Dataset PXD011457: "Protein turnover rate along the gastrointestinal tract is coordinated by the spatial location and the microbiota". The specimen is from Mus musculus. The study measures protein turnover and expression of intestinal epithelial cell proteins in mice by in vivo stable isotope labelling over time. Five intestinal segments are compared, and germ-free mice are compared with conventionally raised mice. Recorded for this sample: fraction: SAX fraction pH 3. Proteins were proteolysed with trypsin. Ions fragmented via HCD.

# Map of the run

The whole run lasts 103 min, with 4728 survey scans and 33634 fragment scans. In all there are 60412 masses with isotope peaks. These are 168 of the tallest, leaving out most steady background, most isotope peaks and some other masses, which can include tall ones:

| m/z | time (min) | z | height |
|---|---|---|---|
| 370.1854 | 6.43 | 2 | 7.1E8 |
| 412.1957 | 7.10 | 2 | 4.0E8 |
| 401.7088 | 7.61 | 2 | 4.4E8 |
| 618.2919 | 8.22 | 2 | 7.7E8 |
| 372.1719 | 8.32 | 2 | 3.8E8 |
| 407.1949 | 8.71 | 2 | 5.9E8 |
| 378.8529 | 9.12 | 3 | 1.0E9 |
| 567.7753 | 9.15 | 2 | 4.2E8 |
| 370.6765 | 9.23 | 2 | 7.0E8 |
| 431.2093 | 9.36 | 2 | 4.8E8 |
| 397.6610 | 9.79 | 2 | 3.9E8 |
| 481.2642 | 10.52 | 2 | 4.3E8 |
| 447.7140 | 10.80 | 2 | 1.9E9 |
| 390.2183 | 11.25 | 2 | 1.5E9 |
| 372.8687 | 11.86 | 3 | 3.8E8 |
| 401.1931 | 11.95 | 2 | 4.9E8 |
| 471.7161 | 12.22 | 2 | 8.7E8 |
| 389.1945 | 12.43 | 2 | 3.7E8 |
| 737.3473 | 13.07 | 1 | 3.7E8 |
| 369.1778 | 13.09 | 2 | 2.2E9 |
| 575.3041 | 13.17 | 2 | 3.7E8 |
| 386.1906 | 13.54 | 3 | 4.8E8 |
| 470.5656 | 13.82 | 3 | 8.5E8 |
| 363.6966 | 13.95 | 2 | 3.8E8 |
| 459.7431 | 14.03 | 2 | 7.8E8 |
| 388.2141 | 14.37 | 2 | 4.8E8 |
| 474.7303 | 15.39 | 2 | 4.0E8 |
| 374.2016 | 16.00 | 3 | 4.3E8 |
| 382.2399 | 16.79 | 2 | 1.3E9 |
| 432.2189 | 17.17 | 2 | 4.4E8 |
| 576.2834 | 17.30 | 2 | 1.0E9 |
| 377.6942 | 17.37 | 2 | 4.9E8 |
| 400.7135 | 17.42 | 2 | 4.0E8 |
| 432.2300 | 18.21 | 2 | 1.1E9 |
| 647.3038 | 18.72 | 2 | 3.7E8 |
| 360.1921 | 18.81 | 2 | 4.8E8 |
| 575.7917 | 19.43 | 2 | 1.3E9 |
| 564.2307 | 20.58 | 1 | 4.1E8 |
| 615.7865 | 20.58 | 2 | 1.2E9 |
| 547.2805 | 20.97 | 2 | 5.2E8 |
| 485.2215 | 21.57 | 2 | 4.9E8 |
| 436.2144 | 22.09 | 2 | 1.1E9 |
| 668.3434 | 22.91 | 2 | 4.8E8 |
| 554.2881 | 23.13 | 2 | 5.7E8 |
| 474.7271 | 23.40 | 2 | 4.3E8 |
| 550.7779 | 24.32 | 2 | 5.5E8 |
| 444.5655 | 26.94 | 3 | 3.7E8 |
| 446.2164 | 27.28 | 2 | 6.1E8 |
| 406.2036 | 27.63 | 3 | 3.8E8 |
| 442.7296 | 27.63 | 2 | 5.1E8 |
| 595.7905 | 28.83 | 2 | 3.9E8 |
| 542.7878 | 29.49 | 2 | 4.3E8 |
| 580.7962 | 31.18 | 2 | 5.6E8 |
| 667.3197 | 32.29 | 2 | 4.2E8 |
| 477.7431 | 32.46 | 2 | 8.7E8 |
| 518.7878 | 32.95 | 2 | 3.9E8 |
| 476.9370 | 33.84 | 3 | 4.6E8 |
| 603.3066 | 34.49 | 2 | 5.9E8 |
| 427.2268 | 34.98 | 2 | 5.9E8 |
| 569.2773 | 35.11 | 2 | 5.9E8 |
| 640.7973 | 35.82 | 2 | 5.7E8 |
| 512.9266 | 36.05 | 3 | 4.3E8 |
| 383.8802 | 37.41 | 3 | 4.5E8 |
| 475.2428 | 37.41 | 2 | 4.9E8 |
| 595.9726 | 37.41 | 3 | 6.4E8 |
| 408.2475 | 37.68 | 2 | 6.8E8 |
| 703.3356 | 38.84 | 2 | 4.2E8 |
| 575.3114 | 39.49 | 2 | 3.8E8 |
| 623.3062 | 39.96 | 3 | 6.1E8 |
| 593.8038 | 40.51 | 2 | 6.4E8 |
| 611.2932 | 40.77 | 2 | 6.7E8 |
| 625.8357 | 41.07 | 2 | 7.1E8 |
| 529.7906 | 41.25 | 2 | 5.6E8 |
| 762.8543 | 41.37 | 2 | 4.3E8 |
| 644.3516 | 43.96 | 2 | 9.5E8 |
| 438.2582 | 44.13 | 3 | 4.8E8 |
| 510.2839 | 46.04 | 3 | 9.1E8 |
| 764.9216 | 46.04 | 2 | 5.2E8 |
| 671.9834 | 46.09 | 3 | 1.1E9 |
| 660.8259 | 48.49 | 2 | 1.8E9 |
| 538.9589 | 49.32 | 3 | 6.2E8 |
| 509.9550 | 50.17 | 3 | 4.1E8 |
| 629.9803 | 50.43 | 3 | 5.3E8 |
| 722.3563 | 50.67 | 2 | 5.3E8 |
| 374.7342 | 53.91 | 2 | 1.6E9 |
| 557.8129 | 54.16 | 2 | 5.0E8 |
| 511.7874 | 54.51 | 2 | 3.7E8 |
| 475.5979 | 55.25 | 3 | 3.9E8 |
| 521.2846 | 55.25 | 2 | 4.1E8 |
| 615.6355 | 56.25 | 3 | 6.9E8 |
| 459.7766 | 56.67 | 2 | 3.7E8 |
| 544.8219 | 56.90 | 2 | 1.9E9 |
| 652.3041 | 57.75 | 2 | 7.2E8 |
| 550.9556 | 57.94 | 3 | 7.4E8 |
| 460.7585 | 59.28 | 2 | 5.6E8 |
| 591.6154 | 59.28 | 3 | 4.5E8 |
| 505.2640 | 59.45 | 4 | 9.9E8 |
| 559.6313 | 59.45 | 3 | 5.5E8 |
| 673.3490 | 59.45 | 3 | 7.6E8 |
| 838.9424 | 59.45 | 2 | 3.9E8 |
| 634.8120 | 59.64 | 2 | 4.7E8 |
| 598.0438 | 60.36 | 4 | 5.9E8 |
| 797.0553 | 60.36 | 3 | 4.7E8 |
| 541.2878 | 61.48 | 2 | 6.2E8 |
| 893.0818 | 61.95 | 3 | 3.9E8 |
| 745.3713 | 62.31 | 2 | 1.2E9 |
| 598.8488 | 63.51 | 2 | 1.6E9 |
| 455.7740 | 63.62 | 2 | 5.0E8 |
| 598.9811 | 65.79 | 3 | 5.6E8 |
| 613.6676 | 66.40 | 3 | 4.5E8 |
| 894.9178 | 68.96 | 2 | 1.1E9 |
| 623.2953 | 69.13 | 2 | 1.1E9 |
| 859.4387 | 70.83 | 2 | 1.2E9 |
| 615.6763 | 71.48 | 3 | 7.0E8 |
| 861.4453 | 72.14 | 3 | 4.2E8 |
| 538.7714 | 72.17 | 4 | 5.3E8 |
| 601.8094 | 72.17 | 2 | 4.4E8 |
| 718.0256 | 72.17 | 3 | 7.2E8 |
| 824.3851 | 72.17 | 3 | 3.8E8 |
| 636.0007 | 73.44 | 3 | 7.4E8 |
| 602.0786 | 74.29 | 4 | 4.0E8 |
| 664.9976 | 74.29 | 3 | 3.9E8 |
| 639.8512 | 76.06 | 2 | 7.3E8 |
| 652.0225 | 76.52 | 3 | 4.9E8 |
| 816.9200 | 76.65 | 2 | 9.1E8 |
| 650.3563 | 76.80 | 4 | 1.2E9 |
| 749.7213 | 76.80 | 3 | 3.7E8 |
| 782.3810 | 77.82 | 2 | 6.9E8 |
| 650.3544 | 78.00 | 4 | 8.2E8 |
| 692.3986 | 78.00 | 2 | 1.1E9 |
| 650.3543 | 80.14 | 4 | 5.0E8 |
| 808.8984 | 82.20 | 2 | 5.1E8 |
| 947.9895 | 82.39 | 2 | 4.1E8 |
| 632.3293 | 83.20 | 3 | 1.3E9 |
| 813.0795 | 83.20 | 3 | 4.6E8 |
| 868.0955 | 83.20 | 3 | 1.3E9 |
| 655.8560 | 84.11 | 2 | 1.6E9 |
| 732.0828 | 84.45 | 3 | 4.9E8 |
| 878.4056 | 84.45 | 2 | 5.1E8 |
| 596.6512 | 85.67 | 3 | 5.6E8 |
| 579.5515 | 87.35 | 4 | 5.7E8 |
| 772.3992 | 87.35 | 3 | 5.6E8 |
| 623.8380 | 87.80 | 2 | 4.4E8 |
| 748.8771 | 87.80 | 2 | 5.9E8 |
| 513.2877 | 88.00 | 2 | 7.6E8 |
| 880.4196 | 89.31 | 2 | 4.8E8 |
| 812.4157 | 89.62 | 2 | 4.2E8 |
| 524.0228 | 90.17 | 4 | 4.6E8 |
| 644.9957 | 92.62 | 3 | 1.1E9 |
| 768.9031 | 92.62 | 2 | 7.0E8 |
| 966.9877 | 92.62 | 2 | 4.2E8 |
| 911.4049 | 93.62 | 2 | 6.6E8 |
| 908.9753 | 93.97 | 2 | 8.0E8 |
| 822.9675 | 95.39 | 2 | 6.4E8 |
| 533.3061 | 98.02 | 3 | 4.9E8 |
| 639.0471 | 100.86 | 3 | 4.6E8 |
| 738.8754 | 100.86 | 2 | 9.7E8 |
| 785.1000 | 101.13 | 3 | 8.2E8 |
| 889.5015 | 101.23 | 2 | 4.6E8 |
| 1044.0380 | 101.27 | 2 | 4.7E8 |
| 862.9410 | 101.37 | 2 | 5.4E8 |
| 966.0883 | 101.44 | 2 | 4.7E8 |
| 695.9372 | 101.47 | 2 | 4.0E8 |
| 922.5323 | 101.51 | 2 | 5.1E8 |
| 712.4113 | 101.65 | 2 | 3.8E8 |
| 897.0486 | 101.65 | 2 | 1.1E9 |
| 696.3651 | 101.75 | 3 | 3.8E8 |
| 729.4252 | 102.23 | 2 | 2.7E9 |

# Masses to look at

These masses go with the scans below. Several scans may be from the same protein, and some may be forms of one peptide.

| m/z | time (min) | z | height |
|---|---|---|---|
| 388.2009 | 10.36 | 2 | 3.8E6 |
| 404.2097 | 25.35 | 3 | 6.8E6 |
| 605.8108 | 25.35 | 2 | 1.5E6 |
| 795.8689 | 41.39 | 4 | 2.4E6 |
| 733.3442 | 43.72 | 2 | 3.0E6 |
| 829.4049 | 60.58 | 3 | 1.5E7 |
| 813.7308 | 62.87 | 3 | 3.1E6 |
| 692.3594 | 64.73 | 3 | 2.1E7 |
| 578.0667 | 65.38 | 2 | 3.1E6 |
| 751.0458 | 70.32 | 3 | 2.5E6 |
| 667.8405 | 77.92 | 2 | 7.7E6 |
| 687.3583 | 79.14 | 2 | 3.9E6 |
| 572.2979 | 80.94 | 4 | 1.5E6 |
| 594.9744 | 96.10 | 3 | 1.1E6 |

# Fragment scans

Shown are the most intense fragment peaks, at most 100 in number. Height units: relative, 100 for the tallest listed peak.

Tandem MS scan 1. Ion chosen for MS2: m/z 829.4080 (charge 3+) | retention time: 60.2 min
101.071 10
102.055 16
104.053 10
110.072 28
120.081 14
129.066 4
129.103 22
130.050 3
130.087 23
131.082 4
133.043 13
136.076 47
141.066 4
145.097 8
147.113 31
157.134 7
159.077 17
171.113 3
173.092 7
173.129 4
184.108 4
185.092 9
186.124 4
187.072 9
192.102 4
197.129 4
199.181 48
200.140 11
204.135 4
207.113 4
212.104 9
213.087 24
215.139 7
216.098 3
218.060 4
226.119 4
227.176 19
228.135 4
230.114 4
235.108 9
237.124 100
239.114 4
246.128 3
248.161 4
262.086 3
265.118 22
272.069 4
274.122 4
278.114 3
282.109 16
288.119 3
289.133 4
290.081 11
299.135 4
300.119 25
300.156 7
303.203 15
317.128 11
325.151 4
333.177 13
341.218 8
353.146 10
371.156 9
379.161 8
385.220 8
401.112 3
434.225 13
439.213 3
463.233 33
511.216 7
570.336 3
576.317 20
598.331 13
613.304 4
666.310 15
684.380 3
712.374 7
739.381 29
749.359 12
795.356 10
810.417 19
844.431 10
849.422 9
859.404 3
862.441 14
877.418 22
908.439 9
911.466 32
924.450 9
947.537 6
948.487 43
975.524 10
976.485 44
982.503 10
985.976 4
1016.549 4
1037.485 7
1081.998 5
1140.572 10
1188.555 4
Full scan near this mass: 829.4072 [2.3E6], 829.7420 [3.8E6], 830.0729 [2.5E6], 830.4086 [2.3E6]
Assignments: 101.071 is imm(Q) | 129.103 is y1-H2O | 130.087 is y1-NH3 | 133.043 is imm(C(cam)) | 136.076 is imm(Y) | 147.113 is y1 | 212.104 is internal AGT-H2O | 216.098 is internal SAG | 230.114 is internal AGT | 237.124 is a2 | 265.118 is b2 | 282.109 is internal PDS-H2O | 300.119 is internal PDS | 303.203 is y3 | 317.128 is internal C[Carbamidomethyl]GV | 371.156 is internal PDSA | 379.161 is b3 | 439.213 is b7²⁺ | 463.233 is y4 | 576.317 is y5 | 739.381 is y6 | 749.359 is b6 | 810.417 is y7 | 849.422 is a7 | 859.404 is b7-H2O | 877.418 is b7 | 911.466 is y8 | 948.487 is a8 | 976.485 is b8 | 982.503 is y9 | 1140.572 is y11 | 1188.555 is b10
Matches:
* TYNVDRQVPDSAGTATAYLC[Carbamidomethyl]GVK: 0.99

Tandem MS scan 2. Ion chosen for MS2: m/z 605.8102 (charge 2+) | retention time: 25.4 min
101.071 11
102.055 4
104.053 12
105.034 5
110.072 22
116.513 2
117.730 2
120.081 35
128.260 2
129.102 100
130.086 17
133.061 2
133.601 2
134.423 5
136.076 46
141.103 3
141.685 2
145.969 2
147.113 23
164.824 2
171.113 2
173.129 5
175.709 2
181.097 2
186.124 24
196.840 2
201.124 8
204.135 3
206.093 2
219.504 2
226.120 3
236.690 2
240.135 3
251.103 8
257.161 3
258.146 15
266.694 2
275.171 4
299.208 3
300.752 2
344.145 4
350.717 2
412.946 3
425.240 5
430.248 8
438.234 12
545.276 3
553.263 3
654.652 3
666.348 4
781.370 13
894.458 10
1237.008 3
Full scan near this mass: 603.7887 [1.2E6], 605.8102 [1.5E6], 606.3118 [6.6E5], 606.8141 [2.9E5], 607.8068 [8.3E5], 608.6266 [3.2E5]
Assignments: 101.071 is imm(Q) | 104.053 is imm(M) | 129.102 is y1-H2O | 130.086 is y1-NH3 | 136.076 is imm(Y) | 147.113 is y1 | 257.161 is y2-H2O | 258.146 is y2-NH3 | 275.171 is y2 | 299.208 is internal GKI | 344.145 is internal DID | 430.248 is b4 | 438.234 is y3 | 545.276 is b5 | 553.263 is y4 | 666.348 is y5 | 781.370 is y6 | 894.458 is y7
Matches:
* MGKIDIDYQK: 0.99

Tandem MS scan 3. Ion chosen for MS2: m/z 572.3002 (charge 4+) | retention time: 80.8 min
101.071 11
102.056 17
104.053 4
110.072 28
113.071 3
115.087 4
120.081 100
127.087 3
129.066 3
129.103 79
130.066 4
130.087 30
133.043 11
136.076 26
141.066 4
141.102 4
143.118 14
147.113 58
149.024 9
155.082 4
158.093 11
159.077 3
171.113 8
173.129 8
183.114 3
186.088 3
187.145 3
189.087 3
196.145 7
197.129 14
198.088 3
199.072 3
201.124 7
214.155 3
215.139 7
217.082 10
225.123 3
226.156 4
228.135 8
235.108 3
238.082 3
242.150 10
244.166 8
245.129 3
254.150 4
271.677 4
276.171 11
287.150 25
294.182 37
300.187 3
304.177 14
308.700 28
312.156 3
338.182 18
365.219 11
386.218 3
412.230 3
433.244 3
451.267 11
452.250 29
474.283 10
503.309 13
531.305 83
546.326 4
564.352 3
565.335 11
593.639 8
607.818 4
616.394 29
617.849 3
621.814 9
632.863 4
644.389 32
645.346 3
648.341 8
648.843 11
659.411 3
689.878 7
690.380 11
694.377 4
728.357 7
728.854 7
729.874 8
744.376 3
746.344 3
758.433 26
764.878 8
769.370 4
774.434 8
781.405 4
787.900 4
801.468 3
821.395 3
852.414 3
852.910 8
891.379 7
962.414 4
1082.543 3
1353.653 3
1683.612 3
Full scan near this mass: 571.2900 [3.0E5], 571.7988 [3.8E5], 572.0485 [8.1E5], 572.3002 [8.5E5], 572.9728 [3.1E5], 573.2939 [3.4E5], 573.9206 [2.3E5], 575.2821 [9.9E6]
Assignments: 101.071 is internal AG-CO | 102.056 is imm(E) | 120.081 is imm(F) | 127.087 is internal GP-CO | 129.066 is internal AG | 129.103 is y1-H2O | 130.087 is y1-NH3 | 133.043 is imm(C(cam)) | 141.066 is internal SA-H2O | 143.118 is internal VA-CO | 147.113 is y1 | 155.082 is internal GP | 158.093 is internal NA-CO | 159.077 is internal SA | 171.113 is internal VA | 173.129 is internal IS-CO | 183.114 is y3²⁺ | 186.088 is internal NA | 189.087 is internal SE-CO | 199.072 is internal SE-H2O | 201.124 is internal IS | 217.082 is internal SE | 228.135 is internal IN | 235.108 is internal FS | 242.150 is internal AGI | 245.129 is internal PF | 276.171 is y2-H2O | 287.150 is b2-NH3 | 294.182 is y2 | 304.177 is b2 | 365.219 is y3 | 386.218 is b3-NH3 | 452.250 is y4 | 474.283 is b4 | 503.309 is a5 | 531.305 is b5 | 565.335 is y5 | 616.394 is a6 | 621.814 is b12-NH3²⁺ | 644.389 is b6 | 648.341 is y12²⁺ | 648.843 is y12²⁺+i | 694.377 is y6 | 728.357 is y13²⁺ | 728.854 is y13²⁺+i | 758.433 is b7 | 781.405 is y7
Matches:
* FRVAGINAC[Carbamidomethyl]GRGPFSEISAFK selected as M+2: 0.99

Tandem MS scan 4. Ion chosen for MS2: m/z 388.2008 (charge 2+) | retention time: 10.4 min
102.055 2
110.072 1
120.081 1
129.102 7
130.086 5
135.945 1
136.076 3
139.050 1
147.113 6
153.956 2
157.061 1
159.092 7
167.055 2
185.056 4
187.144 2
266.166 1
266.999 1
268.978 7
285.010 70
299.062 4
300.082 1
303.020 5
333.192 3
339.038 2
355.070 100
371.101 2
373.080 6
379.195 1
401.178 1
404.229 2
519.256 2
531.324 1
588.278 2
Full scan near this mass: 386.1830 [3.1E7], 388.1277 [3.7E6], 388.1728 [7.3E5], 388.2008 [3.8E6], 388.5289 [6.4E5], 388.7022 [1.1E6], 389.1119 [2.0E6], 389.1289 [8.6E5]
Assignments: 102.055 is imm(E) | 129.102 is y1-H2O | 130.086 is y1-NH3 | 147.113 is y1 | 379.195 is p-H2O²⁺
Matches:
* VSAQNEK: 0.60

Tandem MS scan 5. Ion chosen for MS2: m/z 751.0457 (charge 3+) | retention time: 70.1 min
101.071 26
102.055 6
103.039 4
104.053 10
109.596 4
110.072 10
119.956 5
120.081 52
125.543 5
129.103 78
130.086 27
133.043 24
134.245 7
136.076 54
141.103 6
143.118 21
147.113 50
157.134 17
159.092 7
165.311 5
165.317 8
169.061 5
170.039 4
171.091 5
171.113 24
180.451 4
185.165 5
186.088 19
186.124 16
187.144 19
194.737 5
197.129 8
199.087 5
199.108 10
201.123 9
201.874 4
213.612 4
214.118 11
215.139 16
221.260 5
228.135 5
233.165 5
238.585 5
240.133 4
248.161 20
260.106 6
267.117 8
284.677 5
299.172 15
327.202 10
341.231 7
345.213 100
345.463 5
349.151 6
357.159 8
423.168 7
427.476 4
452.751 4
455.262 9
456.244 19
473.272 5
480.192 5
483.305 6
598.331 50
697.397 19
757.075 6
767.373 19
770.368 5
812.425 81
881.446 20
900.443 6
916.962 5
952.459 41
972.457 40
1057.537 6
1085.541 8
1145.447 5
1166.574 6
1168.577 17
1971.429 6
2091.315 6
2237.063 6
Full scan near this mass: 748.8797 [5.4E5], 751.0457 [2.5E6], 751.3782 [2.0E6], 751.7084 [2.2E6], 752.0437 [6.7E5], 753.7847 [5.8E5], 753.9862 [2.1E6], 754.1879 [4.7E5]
Assignments: 101.071 is imm(Q) | 104.053 is imm(M) | 129.103 is y1-H2O | 130.086 is y1-NH3 | 133.043 is imm(C(cam)) | 136.076 is imm(Y) | 143.118 is internal LG-CO | 147.113 is y1 | 157.134 is a2 | 171.113 is internal LG | 186.088 is internal GQ | 187.144 is internal LT-CO | 197.129 is internal LT-H2O | 199.108 is internal PT | 215.139 is internal LT | 228.135 is y4-H2O²⁺ | 248.161 is y2 | 260.106 is internal MQ | 299.172 is internal LGQ | 327.202 is y3-H2O | 341.231 is b3 | 345.213 is y3 | 349.151 is internal GQY | 357.159 is internal MQP | 423.168 is internal QYM | 455.262 is y4-H2O | 456.244 is y4-NH3 | 473.272 is y4 | 480.192 is internal GQYM | 483.305 is b5 | 598.331 is b6 | 697.397 is b7 | 767.373 is y6 | 812.425 is b8 | 952.459 is y8 | 972.457 is b9 | 1085.541 is b10 | 1168.577 is b11-H2O
Matches:
* ALRAADVDC[Carbamidomethyl]LTLGQYMQPTK: 0.99

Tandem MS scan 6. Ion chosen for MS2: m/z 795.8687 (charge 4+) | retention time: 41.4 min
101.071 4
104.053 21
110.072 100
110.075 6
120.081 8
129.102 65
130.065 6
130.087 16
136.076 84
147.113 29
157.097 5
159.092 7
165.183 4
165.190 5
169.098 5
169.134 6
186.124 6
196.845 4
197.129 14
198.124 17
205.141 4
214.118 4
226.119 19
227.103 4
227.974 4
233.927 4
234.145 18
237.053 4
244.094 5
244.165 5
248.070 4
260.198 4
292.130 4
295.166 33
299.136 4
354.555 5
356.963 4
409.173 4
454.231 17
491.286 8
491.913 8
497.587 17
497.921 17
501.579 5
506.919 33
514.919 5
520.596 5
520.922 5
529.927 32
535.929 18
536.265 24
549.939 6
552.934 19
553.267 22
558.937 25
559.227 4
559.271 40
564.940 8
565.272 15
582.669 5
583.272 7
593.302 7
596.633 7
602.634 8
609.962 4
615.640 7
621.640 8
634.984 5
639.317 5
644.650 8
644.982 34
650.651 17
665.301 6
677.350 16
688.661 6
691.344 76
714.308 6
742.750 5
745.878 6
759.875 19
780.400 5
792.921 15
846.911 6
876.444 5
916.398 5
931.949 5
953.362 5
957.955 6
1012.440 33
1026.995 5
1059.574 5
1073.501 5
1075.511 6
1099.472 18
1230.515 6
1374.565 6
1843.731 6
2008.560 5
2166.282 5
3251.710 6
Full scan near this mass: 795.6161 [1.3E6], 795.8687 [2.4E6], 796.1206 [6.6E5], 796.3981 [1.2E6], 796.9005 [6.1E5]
Assignments: 104.053 is imm(M) | 110.072 is imm(H) | 129.102 is y1-H2O | 130.087 is y1-NH3 | 136.076 is imm(Y) | 147.113 is y1 | 234.145 is y2 | 299.136 is internal PSN | 454.231 is y4 | 506.919 is b14³⁺ | 535.929 is b15³⁺ | 536.265 is b15³⁺+i | 564.940 is b16³⁺ | 565.272 is b16³⁺+i | 583.272 is y5 | 602.634 is b17³⁺ | 621.640 is b18³⁺ | 650.651 is b19³⁺ | 691.344 is b13²⁺ | 714.308 is y6 | 759.875 is b14²⁺ | 846.911 is b16²⁺ | 931.949 is b18²⁺ | 1012.440 is y9 | 1075.511 is b21-H2O²⁺ | 1099.472 is y10 | 1230.515 is y11 | 1374.565 is y13
Matches:
* SRTSTARSYIGSNHSSLGSMSPSNMEGYSK selected as M+1: 0.90

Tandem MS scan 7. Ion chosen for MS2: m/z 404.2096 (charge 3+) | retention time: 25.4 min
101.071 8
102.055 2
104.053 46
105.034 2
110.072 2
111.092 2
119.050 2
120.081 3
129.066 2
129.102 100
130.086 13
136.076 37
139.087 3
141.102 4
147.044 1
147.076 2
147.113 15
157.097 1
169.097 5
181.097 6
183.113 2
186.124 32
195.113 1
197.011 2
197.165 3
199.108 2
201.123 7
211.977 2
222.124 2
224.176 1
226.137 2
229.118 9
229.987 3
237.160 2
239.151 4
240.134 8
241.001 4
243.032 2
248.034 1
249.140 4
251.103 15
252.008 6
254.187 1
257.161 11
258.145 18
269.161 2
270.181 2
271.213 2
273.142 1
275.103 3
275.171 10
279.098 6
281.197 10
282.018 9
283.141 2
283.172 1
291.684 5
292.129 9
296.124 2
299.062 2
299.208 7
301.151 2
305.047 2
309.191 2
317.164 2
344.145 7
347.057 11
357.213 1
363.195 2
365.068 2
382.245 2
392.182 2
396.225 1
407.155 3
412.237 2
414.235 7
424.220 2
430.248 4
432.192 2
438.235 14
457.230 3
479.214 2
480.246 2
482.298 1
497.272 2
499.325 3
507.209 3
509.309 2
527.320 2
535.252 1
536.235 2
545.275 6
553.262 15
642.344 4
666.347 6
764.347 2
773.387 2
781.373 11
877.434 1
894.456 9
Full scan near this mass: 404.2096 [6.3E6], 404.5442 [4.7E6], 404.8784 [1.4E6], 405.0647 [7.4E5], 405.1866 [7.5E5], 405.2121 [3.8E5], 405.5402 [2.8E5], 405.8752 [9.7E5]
The same neutral mass as scan 2, in a different charge state and at about the same time. Recurring here: that scan's b5, y1, y2, y3, y4, y5, y6 and y7.
Assignments: 101.071 is imm(Q) | 104.053 is imm(M) | 129.102 is y1-H2O | 130.086 is y1-NH3 | 136.076 is imm(Y) | 147.113 is y1 | 257.161 is y2-H2O | 258.145 is y2-NH3 | 273.142 is b5²⁺ | 275.171 is y2 | 299.208 is internal GKI | 317.164 is b3 | 344.145 is internal DID | 357.213 is internal KID | 392.182 is internal IDY | 407.155 is internal DYQ | 412.237 is b4-H2O | 414.235 is internal GKID | 430.248 is b4 | 438.235 is y3 | 457.230 is internal IDID | 507.209 is internal DIDY | 535.252 is y4-H2O | 536.235 is y4-NH3 | 545.275 is b5 | 553.262 is y4 | 666.347 is y5 | 764.347 is y6-NH3 | 773.387 is b7 | 781.373 is y6 | 877.434 is y7-NH3 | 894.456 is y7
Matches:
* MGKIDIDYQK: 0.99

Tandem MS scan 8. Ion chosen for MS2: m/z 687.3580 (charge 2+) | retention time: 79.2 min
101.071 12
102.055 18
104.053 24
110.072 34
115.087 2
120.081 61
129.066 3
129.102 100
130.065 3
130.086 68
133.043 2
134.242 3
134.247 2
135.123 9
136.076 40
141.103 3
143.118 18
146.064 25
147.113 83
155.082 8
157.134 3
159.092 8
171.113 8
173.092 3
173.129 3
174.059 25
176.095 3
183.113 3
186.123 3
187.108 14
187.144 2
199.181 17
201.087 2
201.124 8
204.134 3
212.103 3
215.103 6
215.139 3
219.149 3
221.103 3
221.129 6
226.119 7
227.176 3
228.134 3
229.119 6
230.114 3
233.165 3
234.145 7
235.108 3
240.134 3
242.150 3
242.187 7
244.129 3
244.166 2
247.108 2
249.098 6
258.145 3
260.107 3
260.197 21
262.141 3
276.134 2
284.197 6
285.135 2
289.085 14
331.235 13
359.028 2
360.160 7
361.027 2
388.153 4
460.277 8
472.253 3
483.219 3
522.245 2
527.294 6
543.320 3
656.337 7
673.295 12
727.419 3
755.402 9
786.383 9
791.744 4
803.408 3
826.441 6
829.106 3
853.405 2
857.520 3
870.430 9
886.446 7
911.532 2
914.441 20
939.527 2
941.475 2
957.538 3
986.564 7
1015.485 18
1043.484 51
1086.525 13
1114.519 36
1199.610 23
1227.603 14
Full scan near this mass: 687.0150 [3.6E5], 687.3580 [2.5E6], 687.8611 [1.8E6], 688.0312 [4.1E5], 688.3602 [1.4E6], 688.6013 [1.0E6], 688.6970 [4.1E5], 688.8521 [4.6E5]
Assignments: 101.071 is imm(Q) | 102.055 is imm(E) | 104.053 is imm(M) | 129.102 is y1-H2O | 130.086 is y1-NH3 | 146.064 is a1 | 147.113 is y1 | 173.092 is internal EA-CO | 174.059 is b1 | 187.108 is internal DV-CO | 201.087 is internal EA | 201.124 is internal VE-CO | 215.103 is internal DV | 229.119 is internal VE | 242.150 is internal LQ | 242.187 is y2-H2O | 260.197 is y2 | 289.085 is b2 | 331.235 is y3 | 360.160 is a3 | 388.153 is b3 | 460.277 is y4 | 522.245 is b8²⁺ | 527.294 is internal ERLQ | 543.320 is y9²⁺ | 673.295 is b5 | 786.383 is b6 | 857.520 is y7 | 886.446 is a7 | 914.441 is b7 | 986.564 is y8 | 1015.485 is a8 | 1043.484 is b8 | 1086.525 is a9 | 1114.519 is b9 | 1199.610 is a10 | 1227.603 is b10
Matches:
* [Acetyl]-MDVERLQEALK: 0.99

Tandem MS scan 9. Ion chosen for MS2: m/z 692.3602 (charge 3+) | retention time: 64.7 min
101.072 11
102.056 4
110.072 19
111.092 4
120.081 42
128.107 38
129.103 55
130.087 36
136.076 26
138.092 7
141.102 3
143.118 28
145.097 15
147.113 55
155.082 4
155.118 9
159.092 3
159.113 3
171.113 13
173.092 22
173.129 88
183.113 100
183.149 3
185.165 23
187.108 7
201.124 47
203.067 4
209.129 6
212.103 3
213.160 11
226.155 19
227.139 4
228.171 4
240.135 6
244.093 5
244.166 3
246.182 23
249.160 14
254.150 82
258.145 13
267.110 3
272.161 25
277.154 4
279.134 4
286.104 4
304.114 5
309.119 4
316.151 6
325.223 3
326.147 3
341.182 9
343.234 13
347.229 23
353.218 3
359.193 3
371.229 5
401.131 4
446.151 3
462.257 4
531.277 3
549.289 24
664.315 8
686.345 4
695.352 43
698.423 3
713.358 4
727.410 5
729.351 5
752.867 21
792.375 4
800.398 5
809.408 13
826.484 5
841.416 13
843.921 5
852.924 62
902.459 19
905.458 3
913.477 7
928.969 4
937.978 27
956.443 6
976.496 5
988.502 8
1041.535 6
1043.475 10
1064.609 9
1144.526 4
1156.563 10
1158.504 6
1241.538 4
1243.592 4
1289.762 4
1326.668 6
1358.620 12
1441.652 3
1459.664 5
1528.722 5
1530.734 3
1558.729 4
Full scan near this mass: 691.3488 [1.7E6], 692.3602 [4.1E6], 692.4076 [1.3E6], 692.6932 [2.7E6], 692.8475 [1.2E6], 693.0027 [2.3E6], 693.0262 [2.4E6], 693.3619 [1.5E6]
Assignments: 101.072 is imm(Q) | 102.056 is imm(E) | 129.103 is y1-H2O | 130.087 is y1-NH3 | 143.118 is internal AV-CO | 145.097 is internal TA-CO | 147.113 is y1 | 155.082 is internal TA-H2O | 159.113 is internal VS-CO | 171.113 is internal AV | 173.092 is internal TA | 173.129 is a2 | 183.113 is b2-H2O | 187.108 is internal VS | 201.124 is b2 | 203.067 is internal DS | 228.171 is y2-H2O | 240.135 is internal AVS-H2O | 244.093 is internal QD | 244.166 is a3 | 246.182 is y2 | 254.150 is b3-H2O | 258.145 is internal AVS | 272.161 is b3 | 286.104 is internal SDT-H2O | 304.114 is internal SDT | 316.151 is internal SID | 343.234 is a4 | 347.229 is y3 | 353.218 is b4-H2O | 359.193 is internal TAVS | 371.229 is b4 | 446.151 is internal QDSD | 462.257 is y4 | 531.277 is y5-H2O | 549.289 is y5 | 664.315 is y6 | 695.352 is y13²⁺ | 752.867 is y14²⁺ | 792.375 is y7 | 800.398 is y15-H2O²⁺ | 809.408 is y15²⁺ | 843.921 is y16-H2O²⁺ | 852.924 is y16²⁺ | 902.459 is y17²⁺ | 905.458 is y8 | 928.969 is y18-H2O²⁺ | 937.978 is y18²⁺ | 976.496 is y9 | 988.502 is y19²⁺
Matches:
* VTAVSIDGAERALQDSDTVK: 0.99

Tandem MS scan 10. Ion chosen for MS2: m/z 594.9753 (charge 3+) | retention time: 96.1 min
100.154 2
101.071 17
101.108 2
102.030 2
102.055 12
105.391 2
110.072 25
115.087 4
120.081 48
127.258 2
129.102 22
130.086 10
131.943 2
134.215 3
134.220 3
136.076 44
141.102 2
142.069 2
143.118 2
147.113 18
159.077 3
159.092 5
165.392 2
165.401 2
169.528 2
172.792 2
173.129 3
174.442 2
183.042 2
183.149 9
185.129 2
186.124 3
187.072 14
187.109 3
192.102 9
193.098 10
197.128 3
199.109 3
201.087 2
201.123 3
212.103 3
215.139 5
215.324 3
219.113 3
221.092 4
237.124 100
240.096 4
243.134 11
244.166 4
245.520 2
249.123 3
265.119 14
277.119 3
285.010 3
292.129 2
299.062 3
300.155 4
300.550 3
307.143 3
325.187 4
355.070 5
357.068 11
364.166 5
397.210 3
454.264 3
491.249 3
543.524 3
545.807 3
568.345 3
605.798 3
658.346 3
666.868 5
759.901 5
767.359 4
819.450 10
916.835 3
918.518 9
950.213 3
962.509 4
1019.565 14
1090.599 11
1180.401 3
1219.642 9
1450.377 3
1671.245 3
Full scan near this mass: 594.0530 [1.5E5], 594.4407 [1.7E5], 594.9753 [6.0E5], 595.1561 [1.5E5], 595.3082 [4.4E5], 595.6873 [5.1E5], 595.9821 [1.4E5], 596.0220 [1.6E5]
Assignments: 101.108 is imm(K) | 102.055 is imm(E) | 129.102 is y1-H2O | 130.086 is y1-NH3 | 136.076 is imm(Y) | 147.113 is y1 | 159.077 is internal GE-CO | 173.129 is internal TV-CO | 187.072 is internal GE | 187.109 is internal VS | 193.098 is internal YG-CO | 201.087 is internal EA | 201.123 is internal TV | 215.139 is internal EI-CO | 221.092 is internal YG | 237.124 is a2 | 243.134 is internal EI | 265.119 is b2 | 300.155 is internal GEI | 307.143 is y2 | 364.166 is y3 | 545.807 is y10²⁺ | 666.868 is y12²⁺ | 759.901 is y14²⁺ | 819.450 is y7 | 918.518 is y8 | 1019.565 is y9 | 1090.599 is y10 | 1219.642 is y11
Matches:
* TYGEIEATVSRVLGC[Carbamidomethyl]K: 0.99

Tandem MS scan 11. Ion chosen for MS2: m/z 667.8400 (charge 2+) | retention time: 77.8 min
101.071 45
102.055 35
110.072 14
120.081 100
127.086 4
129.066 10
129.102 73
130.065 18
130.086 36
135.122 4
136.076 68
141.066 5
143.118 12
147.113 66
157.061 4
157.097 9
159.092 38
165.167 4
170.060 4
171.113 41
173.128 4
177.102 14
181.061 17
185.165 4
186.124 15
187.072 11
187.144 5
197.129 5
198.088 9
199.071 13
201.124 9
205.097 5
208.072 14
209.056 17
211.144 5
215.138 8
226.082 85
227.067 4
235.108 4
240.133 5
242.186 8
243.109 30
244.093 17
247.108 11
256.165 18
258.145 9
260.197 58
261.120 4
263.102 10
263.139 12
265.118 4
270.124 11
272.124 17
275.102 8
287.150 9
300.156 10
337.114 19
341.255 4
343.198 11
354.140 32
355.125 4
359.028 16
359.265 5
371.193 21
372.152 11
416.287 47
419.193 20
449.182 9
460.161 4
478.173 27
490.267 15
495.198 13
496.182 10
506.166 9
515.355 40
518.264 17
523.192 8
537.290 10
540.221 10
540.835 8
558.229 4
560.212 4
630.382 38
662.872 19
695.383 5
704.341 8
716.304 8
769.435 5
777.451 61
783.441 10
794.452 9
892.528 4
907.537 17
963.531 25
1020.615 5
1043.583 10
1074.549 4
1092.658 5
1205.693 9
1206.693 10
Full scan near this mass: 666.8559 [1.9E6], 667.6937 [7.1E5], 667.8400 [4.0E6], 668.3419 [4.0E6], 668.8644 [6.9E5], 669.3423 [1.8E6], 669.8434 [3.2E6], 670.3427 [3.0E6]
Assignments: 101.071 is imm(Q) | 102.055 is a1 | 120.081 is imm(F) | 129.102 is y1-H2O | 130.086 is y1-NH3 | 147.113 is y1 | 157.097 is internal VG | 159.092 is imm(W) | 226.082 is b2-H2O | 227.067 is b2-NH3 | 235.108 is internal FD-CO | 242.186 is y2-H2O | 243.109 is internal NQ | 244.093 is b2 | 256.165 is internal VGV | 260.197 is y2 | 263.102 is internal FD | 272.124 is internal DVG | 341.255 is y3-H2O | 354.140 is b3-H2O | 355.125 is b3-NH3 | 359.265 is y3 | 371.193 is internal DVGV | 372.152 is b3 | 416.287 is y4 | 419.193 is internal FDVG | 449.182 is internal WFD | 515.355 is y5 | 537.290 is y9-H2O²⁺ | 540.221 is b4-H2O | 558.229 is b4 | 630.382 is y6 | 777.451 is y7 | 963.531 is y8
Matches:
* ENQWFDVGVIK: 0.99

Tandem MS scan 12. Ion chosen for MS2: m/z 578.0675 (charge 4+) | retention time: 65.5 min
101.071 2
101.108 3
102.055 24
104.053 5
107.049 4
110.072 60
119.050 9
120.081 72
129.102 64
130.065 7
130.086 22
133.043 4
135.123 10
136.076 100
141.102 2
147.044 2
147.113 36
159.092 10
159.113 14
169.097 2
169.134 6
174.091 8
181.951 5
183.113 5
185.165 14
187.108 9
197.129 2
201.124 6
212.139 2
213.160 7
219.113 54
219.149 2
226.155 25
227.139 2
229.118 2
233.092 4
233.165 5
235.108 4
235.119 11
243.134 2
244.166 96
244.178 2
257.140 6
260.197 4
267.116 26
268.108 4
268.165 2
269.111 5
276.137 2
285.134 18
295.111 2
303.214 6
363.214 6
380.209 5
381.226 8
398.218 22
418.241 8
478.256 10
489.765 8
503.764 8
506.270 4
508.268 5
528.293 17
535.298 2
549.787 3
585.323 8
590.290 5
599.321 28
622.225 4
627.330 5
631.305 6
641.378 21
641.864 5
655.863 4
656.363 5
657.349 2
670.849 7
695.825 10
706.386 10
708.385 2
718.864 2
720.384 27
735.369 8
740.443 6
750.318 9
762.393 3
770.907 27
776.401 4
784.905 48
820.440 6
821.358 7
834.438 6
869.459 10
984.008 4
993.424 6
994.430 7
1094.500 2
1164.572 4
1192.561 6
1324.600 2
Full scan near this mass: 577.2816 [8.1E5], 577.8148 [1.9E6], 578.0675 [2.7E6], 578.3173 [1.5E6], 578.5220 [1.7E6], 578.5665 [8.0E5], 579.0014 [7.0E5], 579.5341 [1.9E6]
Assignments: 101.071 is imm(Q) | 101.108 is imm(K) | 102.055 is imm(E) | 110.072 is imm(H) | 120.081 is imm(F) | 129.102 is y1-H2O | 130.086 is y1-NH3 | 147.113 is y1 | 159.113 is a2 | 169.097 is b2-H2O | 185.165 is internal VL-CO | 187.108 is b2 | 201.124 is internal DL-CO | 213.160 is internal VL | 226.155 is y2-H2O | 227.139 is y2-NH3 | 229.118 is internal DL | 235.119 is internal HP | 243.134 is internal LE | 244.166 is y2 | 257.140 is internal FH-CO | 268.165 is b3-H2O | 285.134 is internal FH | 363.214 is y3-H2O | 381.226 is y3 | 398.218 is internal LFH | 478.256 is b9²⁺ | 528.293 is y4 | 599.321 is b11²⁺ | 641.378 is y5 | 655.863 is b12²⁺ | 656.363 is b12²⁺+i | 720.384 is b13²⁺ | 740.443 is y6 | 784.905 is b14²⁺ | 834.438 is b15²⁺
Matches:
* VSVGGQRRDLEIEEVLFHPK selected as M+1: 0.99

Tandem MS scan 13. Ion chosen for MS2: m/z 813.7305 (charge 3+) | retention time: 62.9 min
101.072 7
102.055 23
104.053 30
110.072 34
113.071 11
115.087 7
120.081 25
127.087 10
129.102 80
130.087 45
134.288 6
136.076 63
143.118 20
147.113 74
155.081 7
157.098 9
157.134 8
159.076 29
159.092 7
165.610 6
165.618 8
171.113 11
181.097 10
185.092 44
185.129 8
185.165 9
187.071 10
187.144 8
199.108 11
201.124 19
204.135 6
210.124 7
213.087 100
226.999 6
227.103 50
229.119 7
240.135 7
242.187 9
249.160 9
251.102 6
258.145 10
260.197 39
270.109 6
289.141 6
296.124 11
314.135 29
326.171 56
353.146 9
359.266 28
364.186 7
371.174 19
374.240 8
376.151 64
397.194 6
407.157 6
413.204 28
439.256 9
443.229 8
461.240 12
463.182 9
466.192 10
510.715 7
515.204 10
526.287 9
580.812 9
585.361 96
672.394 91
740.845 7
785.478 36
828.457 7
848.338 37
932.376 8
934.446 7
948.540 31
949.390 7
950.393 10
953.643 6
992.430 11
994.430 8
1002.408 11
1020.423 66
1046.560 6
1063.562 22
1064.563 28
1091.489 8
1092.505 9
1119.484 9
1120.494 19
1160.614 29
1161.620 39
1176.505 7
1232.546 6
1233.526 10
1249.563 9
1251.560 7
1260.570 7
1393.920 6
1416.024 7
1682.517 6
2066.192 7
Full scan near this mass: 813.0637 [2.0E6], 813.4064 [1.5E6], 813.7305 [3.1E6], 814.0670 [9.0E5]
Assignments: 102.055 is a1 | 104.053 is imm(M) | 129.102 is y1-H2O | 130.087 is y1-NH3 | 136.076 is imm(Y) | 143.118 is internal AV-CO | 147.113 is y1 | 157.098 is internal VG | 159.076 is a2 | 171.113 is internal AV | 181.097 is internal TP-H2O | 185.092 is internal SP | 187.071 is b2 | 199.108 is internal TP | 201.124 is internal IS | 213.087 is internal PD | 227.103 is internal PE | 229.119 is internal EV | 240.135 is internal VGT-H2O | 242.187 is y2-H2O | 258.145 is internal VGT | 260.197 is y2 | 296.124 is internal TPD-H2O | 314.135 is internal TPD | 326.171 is internal PEV | 359.266 is y3 | 364.186 is internal YIS | 376.151 is internal PDY | 413.204 is internal SPEV | 439.256 is internal PEVL | 461.240 is internal YISP | 466.192 is b8-H2O²⁺ | 510.715 is b9²⁺ | 580.812 is y10²⁺ | 585.361 is y5 | 672.394 is y6 | 785.478 is y7 | 848.338 is b7 | 948.540 is y8 | 949.390 is b8 | 950.393 is b8+i | 992.430 is a9 | 1002.408 is b9-H2O | 1020.423 is b9 | 1063.562 is y9 | 1064.563 is y9+i | 1119.484 is b10 | 1120.494 is b10+i | 1160.614 is y10 | 1161.620 is y10+i | 1176.505 is b11
Matches:
* EGMVRC[Carbamidomethyl]DTAVGTPDYISPEVLK selected as M+2: 0.99

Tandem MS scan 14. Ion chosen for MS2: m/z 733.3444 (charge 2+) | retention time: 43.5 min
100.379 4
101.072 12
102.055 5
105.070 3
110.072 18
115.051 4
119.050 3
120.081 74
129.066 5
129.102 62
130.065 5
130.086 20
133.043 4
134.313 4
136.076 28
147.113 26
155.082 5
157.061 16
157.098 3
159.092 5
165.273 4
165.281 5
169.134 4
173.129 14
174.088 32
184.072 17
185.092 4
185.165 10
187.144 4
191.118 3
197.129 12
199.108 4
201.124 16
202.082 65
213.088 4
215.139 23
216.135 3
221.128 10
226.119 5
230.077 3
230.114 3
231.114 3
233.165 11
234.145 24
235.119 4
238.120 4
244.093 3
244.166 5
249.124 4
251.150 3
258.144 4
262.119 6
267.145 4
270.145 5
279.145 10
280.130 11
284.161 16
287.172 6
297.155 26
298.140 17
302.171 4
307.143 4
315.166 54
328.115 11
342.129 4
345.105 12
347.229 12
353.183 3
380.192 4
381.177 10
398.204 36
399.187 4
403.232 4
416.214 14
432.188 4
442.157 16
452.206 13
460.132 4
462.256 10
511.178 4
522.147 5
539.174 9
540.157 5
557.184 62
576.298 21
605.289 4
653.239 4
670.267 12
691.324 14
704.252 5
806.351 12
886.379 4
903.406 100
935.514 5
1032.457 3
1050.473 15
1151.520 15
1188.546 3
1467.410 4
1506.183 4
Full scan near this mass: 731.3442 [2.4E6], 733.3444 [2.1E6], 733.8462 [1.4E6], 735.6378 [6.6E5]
Assignments: 120.081 is imm(F) | 129.102 is y1-H2O | 130.086 is y1-NH3 | 147.113 is y1 | 173.129 is internal SL-CO | 174.088 is a2 | 184.072 is b2-H2O | 185.092 is internal PD-CO | 187.144 is internal LT-CO | 197.129 is internal LT-H2O | 201.124 is internal SL | 202.082 is b2 | 213.088 is internal PD | 215.139 is internal LT | 216.135 is y2-H2O | 221.128 is internal TF-CO | 230.077 is internal DN | 231.114 is internal TF-H2O | 234.145 is y2 | 249.124 is internal TF | 284.161 is internal SLT-H2O | 287.172 is a3 | 297.155 is b3-H2O | 298.140 is b3-NH3 | 302.171 is internal SLT | 315.166 is b3 | 328.115 is internal PDD | 345.105 is internal DDN | 347.229 is y3 | 398.204 is b4-H2O | 399.187 is b4-NH3 | 416.214 is b4 | 442.157 is internal PDDN | 452.206 is y8²⁺ | 460.132 is internal DDND | 462.256 is y4 | 557.184 is internal PDDND | 576.298 is y5 | 670.267 is internal PDDNDI | 691.324 is y6 | 806.351 is y7 | 886.379 is y8-NH3 | 903.406 is y8 | 1032.457 is y9-H2O | 1050.473 is y9 | 1151.520 is y10
Matches:
* NSLTFPDDNDISK: 0.99

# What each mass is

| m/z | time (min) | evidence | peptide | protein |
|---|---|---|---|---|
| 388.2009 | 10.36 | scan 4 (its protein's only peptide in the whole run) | VSAQNEK (uncertain) | Ttn, if the peptide is right (rests on one peptide) |
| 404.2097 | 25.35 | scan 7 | MGKIDIDYQK | Sf3b2 |
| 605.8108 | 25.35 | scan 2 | MGKIDIDYQK | Sf3b2 |
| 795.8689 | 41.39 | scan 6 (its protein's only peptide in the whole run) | SRTSTARSYIGSNHSSLGSMSPSNMEGYSK selected as M+1 | Cxadr (rests on one peptide) |
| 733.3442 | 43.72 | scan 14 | NSLTFPDDNDISK | Rock1 |
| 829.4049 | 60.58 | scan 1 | TYNVDRQVPDSAGTATAYLC[Carbamidomethyl]GVK | Alpi |
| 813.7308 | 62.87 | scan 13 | EGMVRC[Carbamidomethyl]DTAVGTPDYISPEVLK selected as M+2 | Rock1 |
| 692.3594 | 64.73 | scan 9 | VTAVSIDGAERALQDSDTVK | Tor1aip2 |
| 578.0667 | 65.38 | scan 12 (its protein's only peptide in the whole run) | VSVGGQRRDLEIEEVLFHPK selected as M+1 | Cfb (rests on one peptide) |
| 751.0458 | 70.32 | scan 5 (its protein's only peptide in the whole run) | ALRAADVDC[Carbamidomethyl]LTLGQYMQPTK | Lias (rests on one peptide) |
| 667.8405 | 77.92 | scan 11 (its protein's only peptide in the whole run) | ENQWFDVGVIK | Hcfc1 (rests on one peptide) |
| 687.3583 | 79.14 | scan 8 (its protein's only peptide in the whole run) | [Acetyl]-MDVERLQEALK | Ppp4r2 (rests on one peptide) |
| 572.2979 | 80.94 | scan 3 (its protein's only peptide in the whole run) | FRVAGINAC[Carbamidomethyl]GRGPFSEISAFK selected as M+2 | Hcfc1 (rests on one peptide) |
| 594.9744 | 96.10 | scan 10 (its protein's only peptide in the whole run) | TYGEIEATVSRVLGC[Carbamidomethyl]K | Als2cl (rests on one peptide) |

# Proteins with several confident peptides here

- Scans 3 and 11: 2 peptides of Host cell factor 1 (Hcfc1, Q61191). These scans cover residues 1819-1829 and 1874-1894 of its 2045 residues.
- Scans 13 and 14: 2 peptides of Rho-associated protein kinase 1 (Rock1, P70335). These scans cover residues 226-247 and 295-307 of its 1354 residues.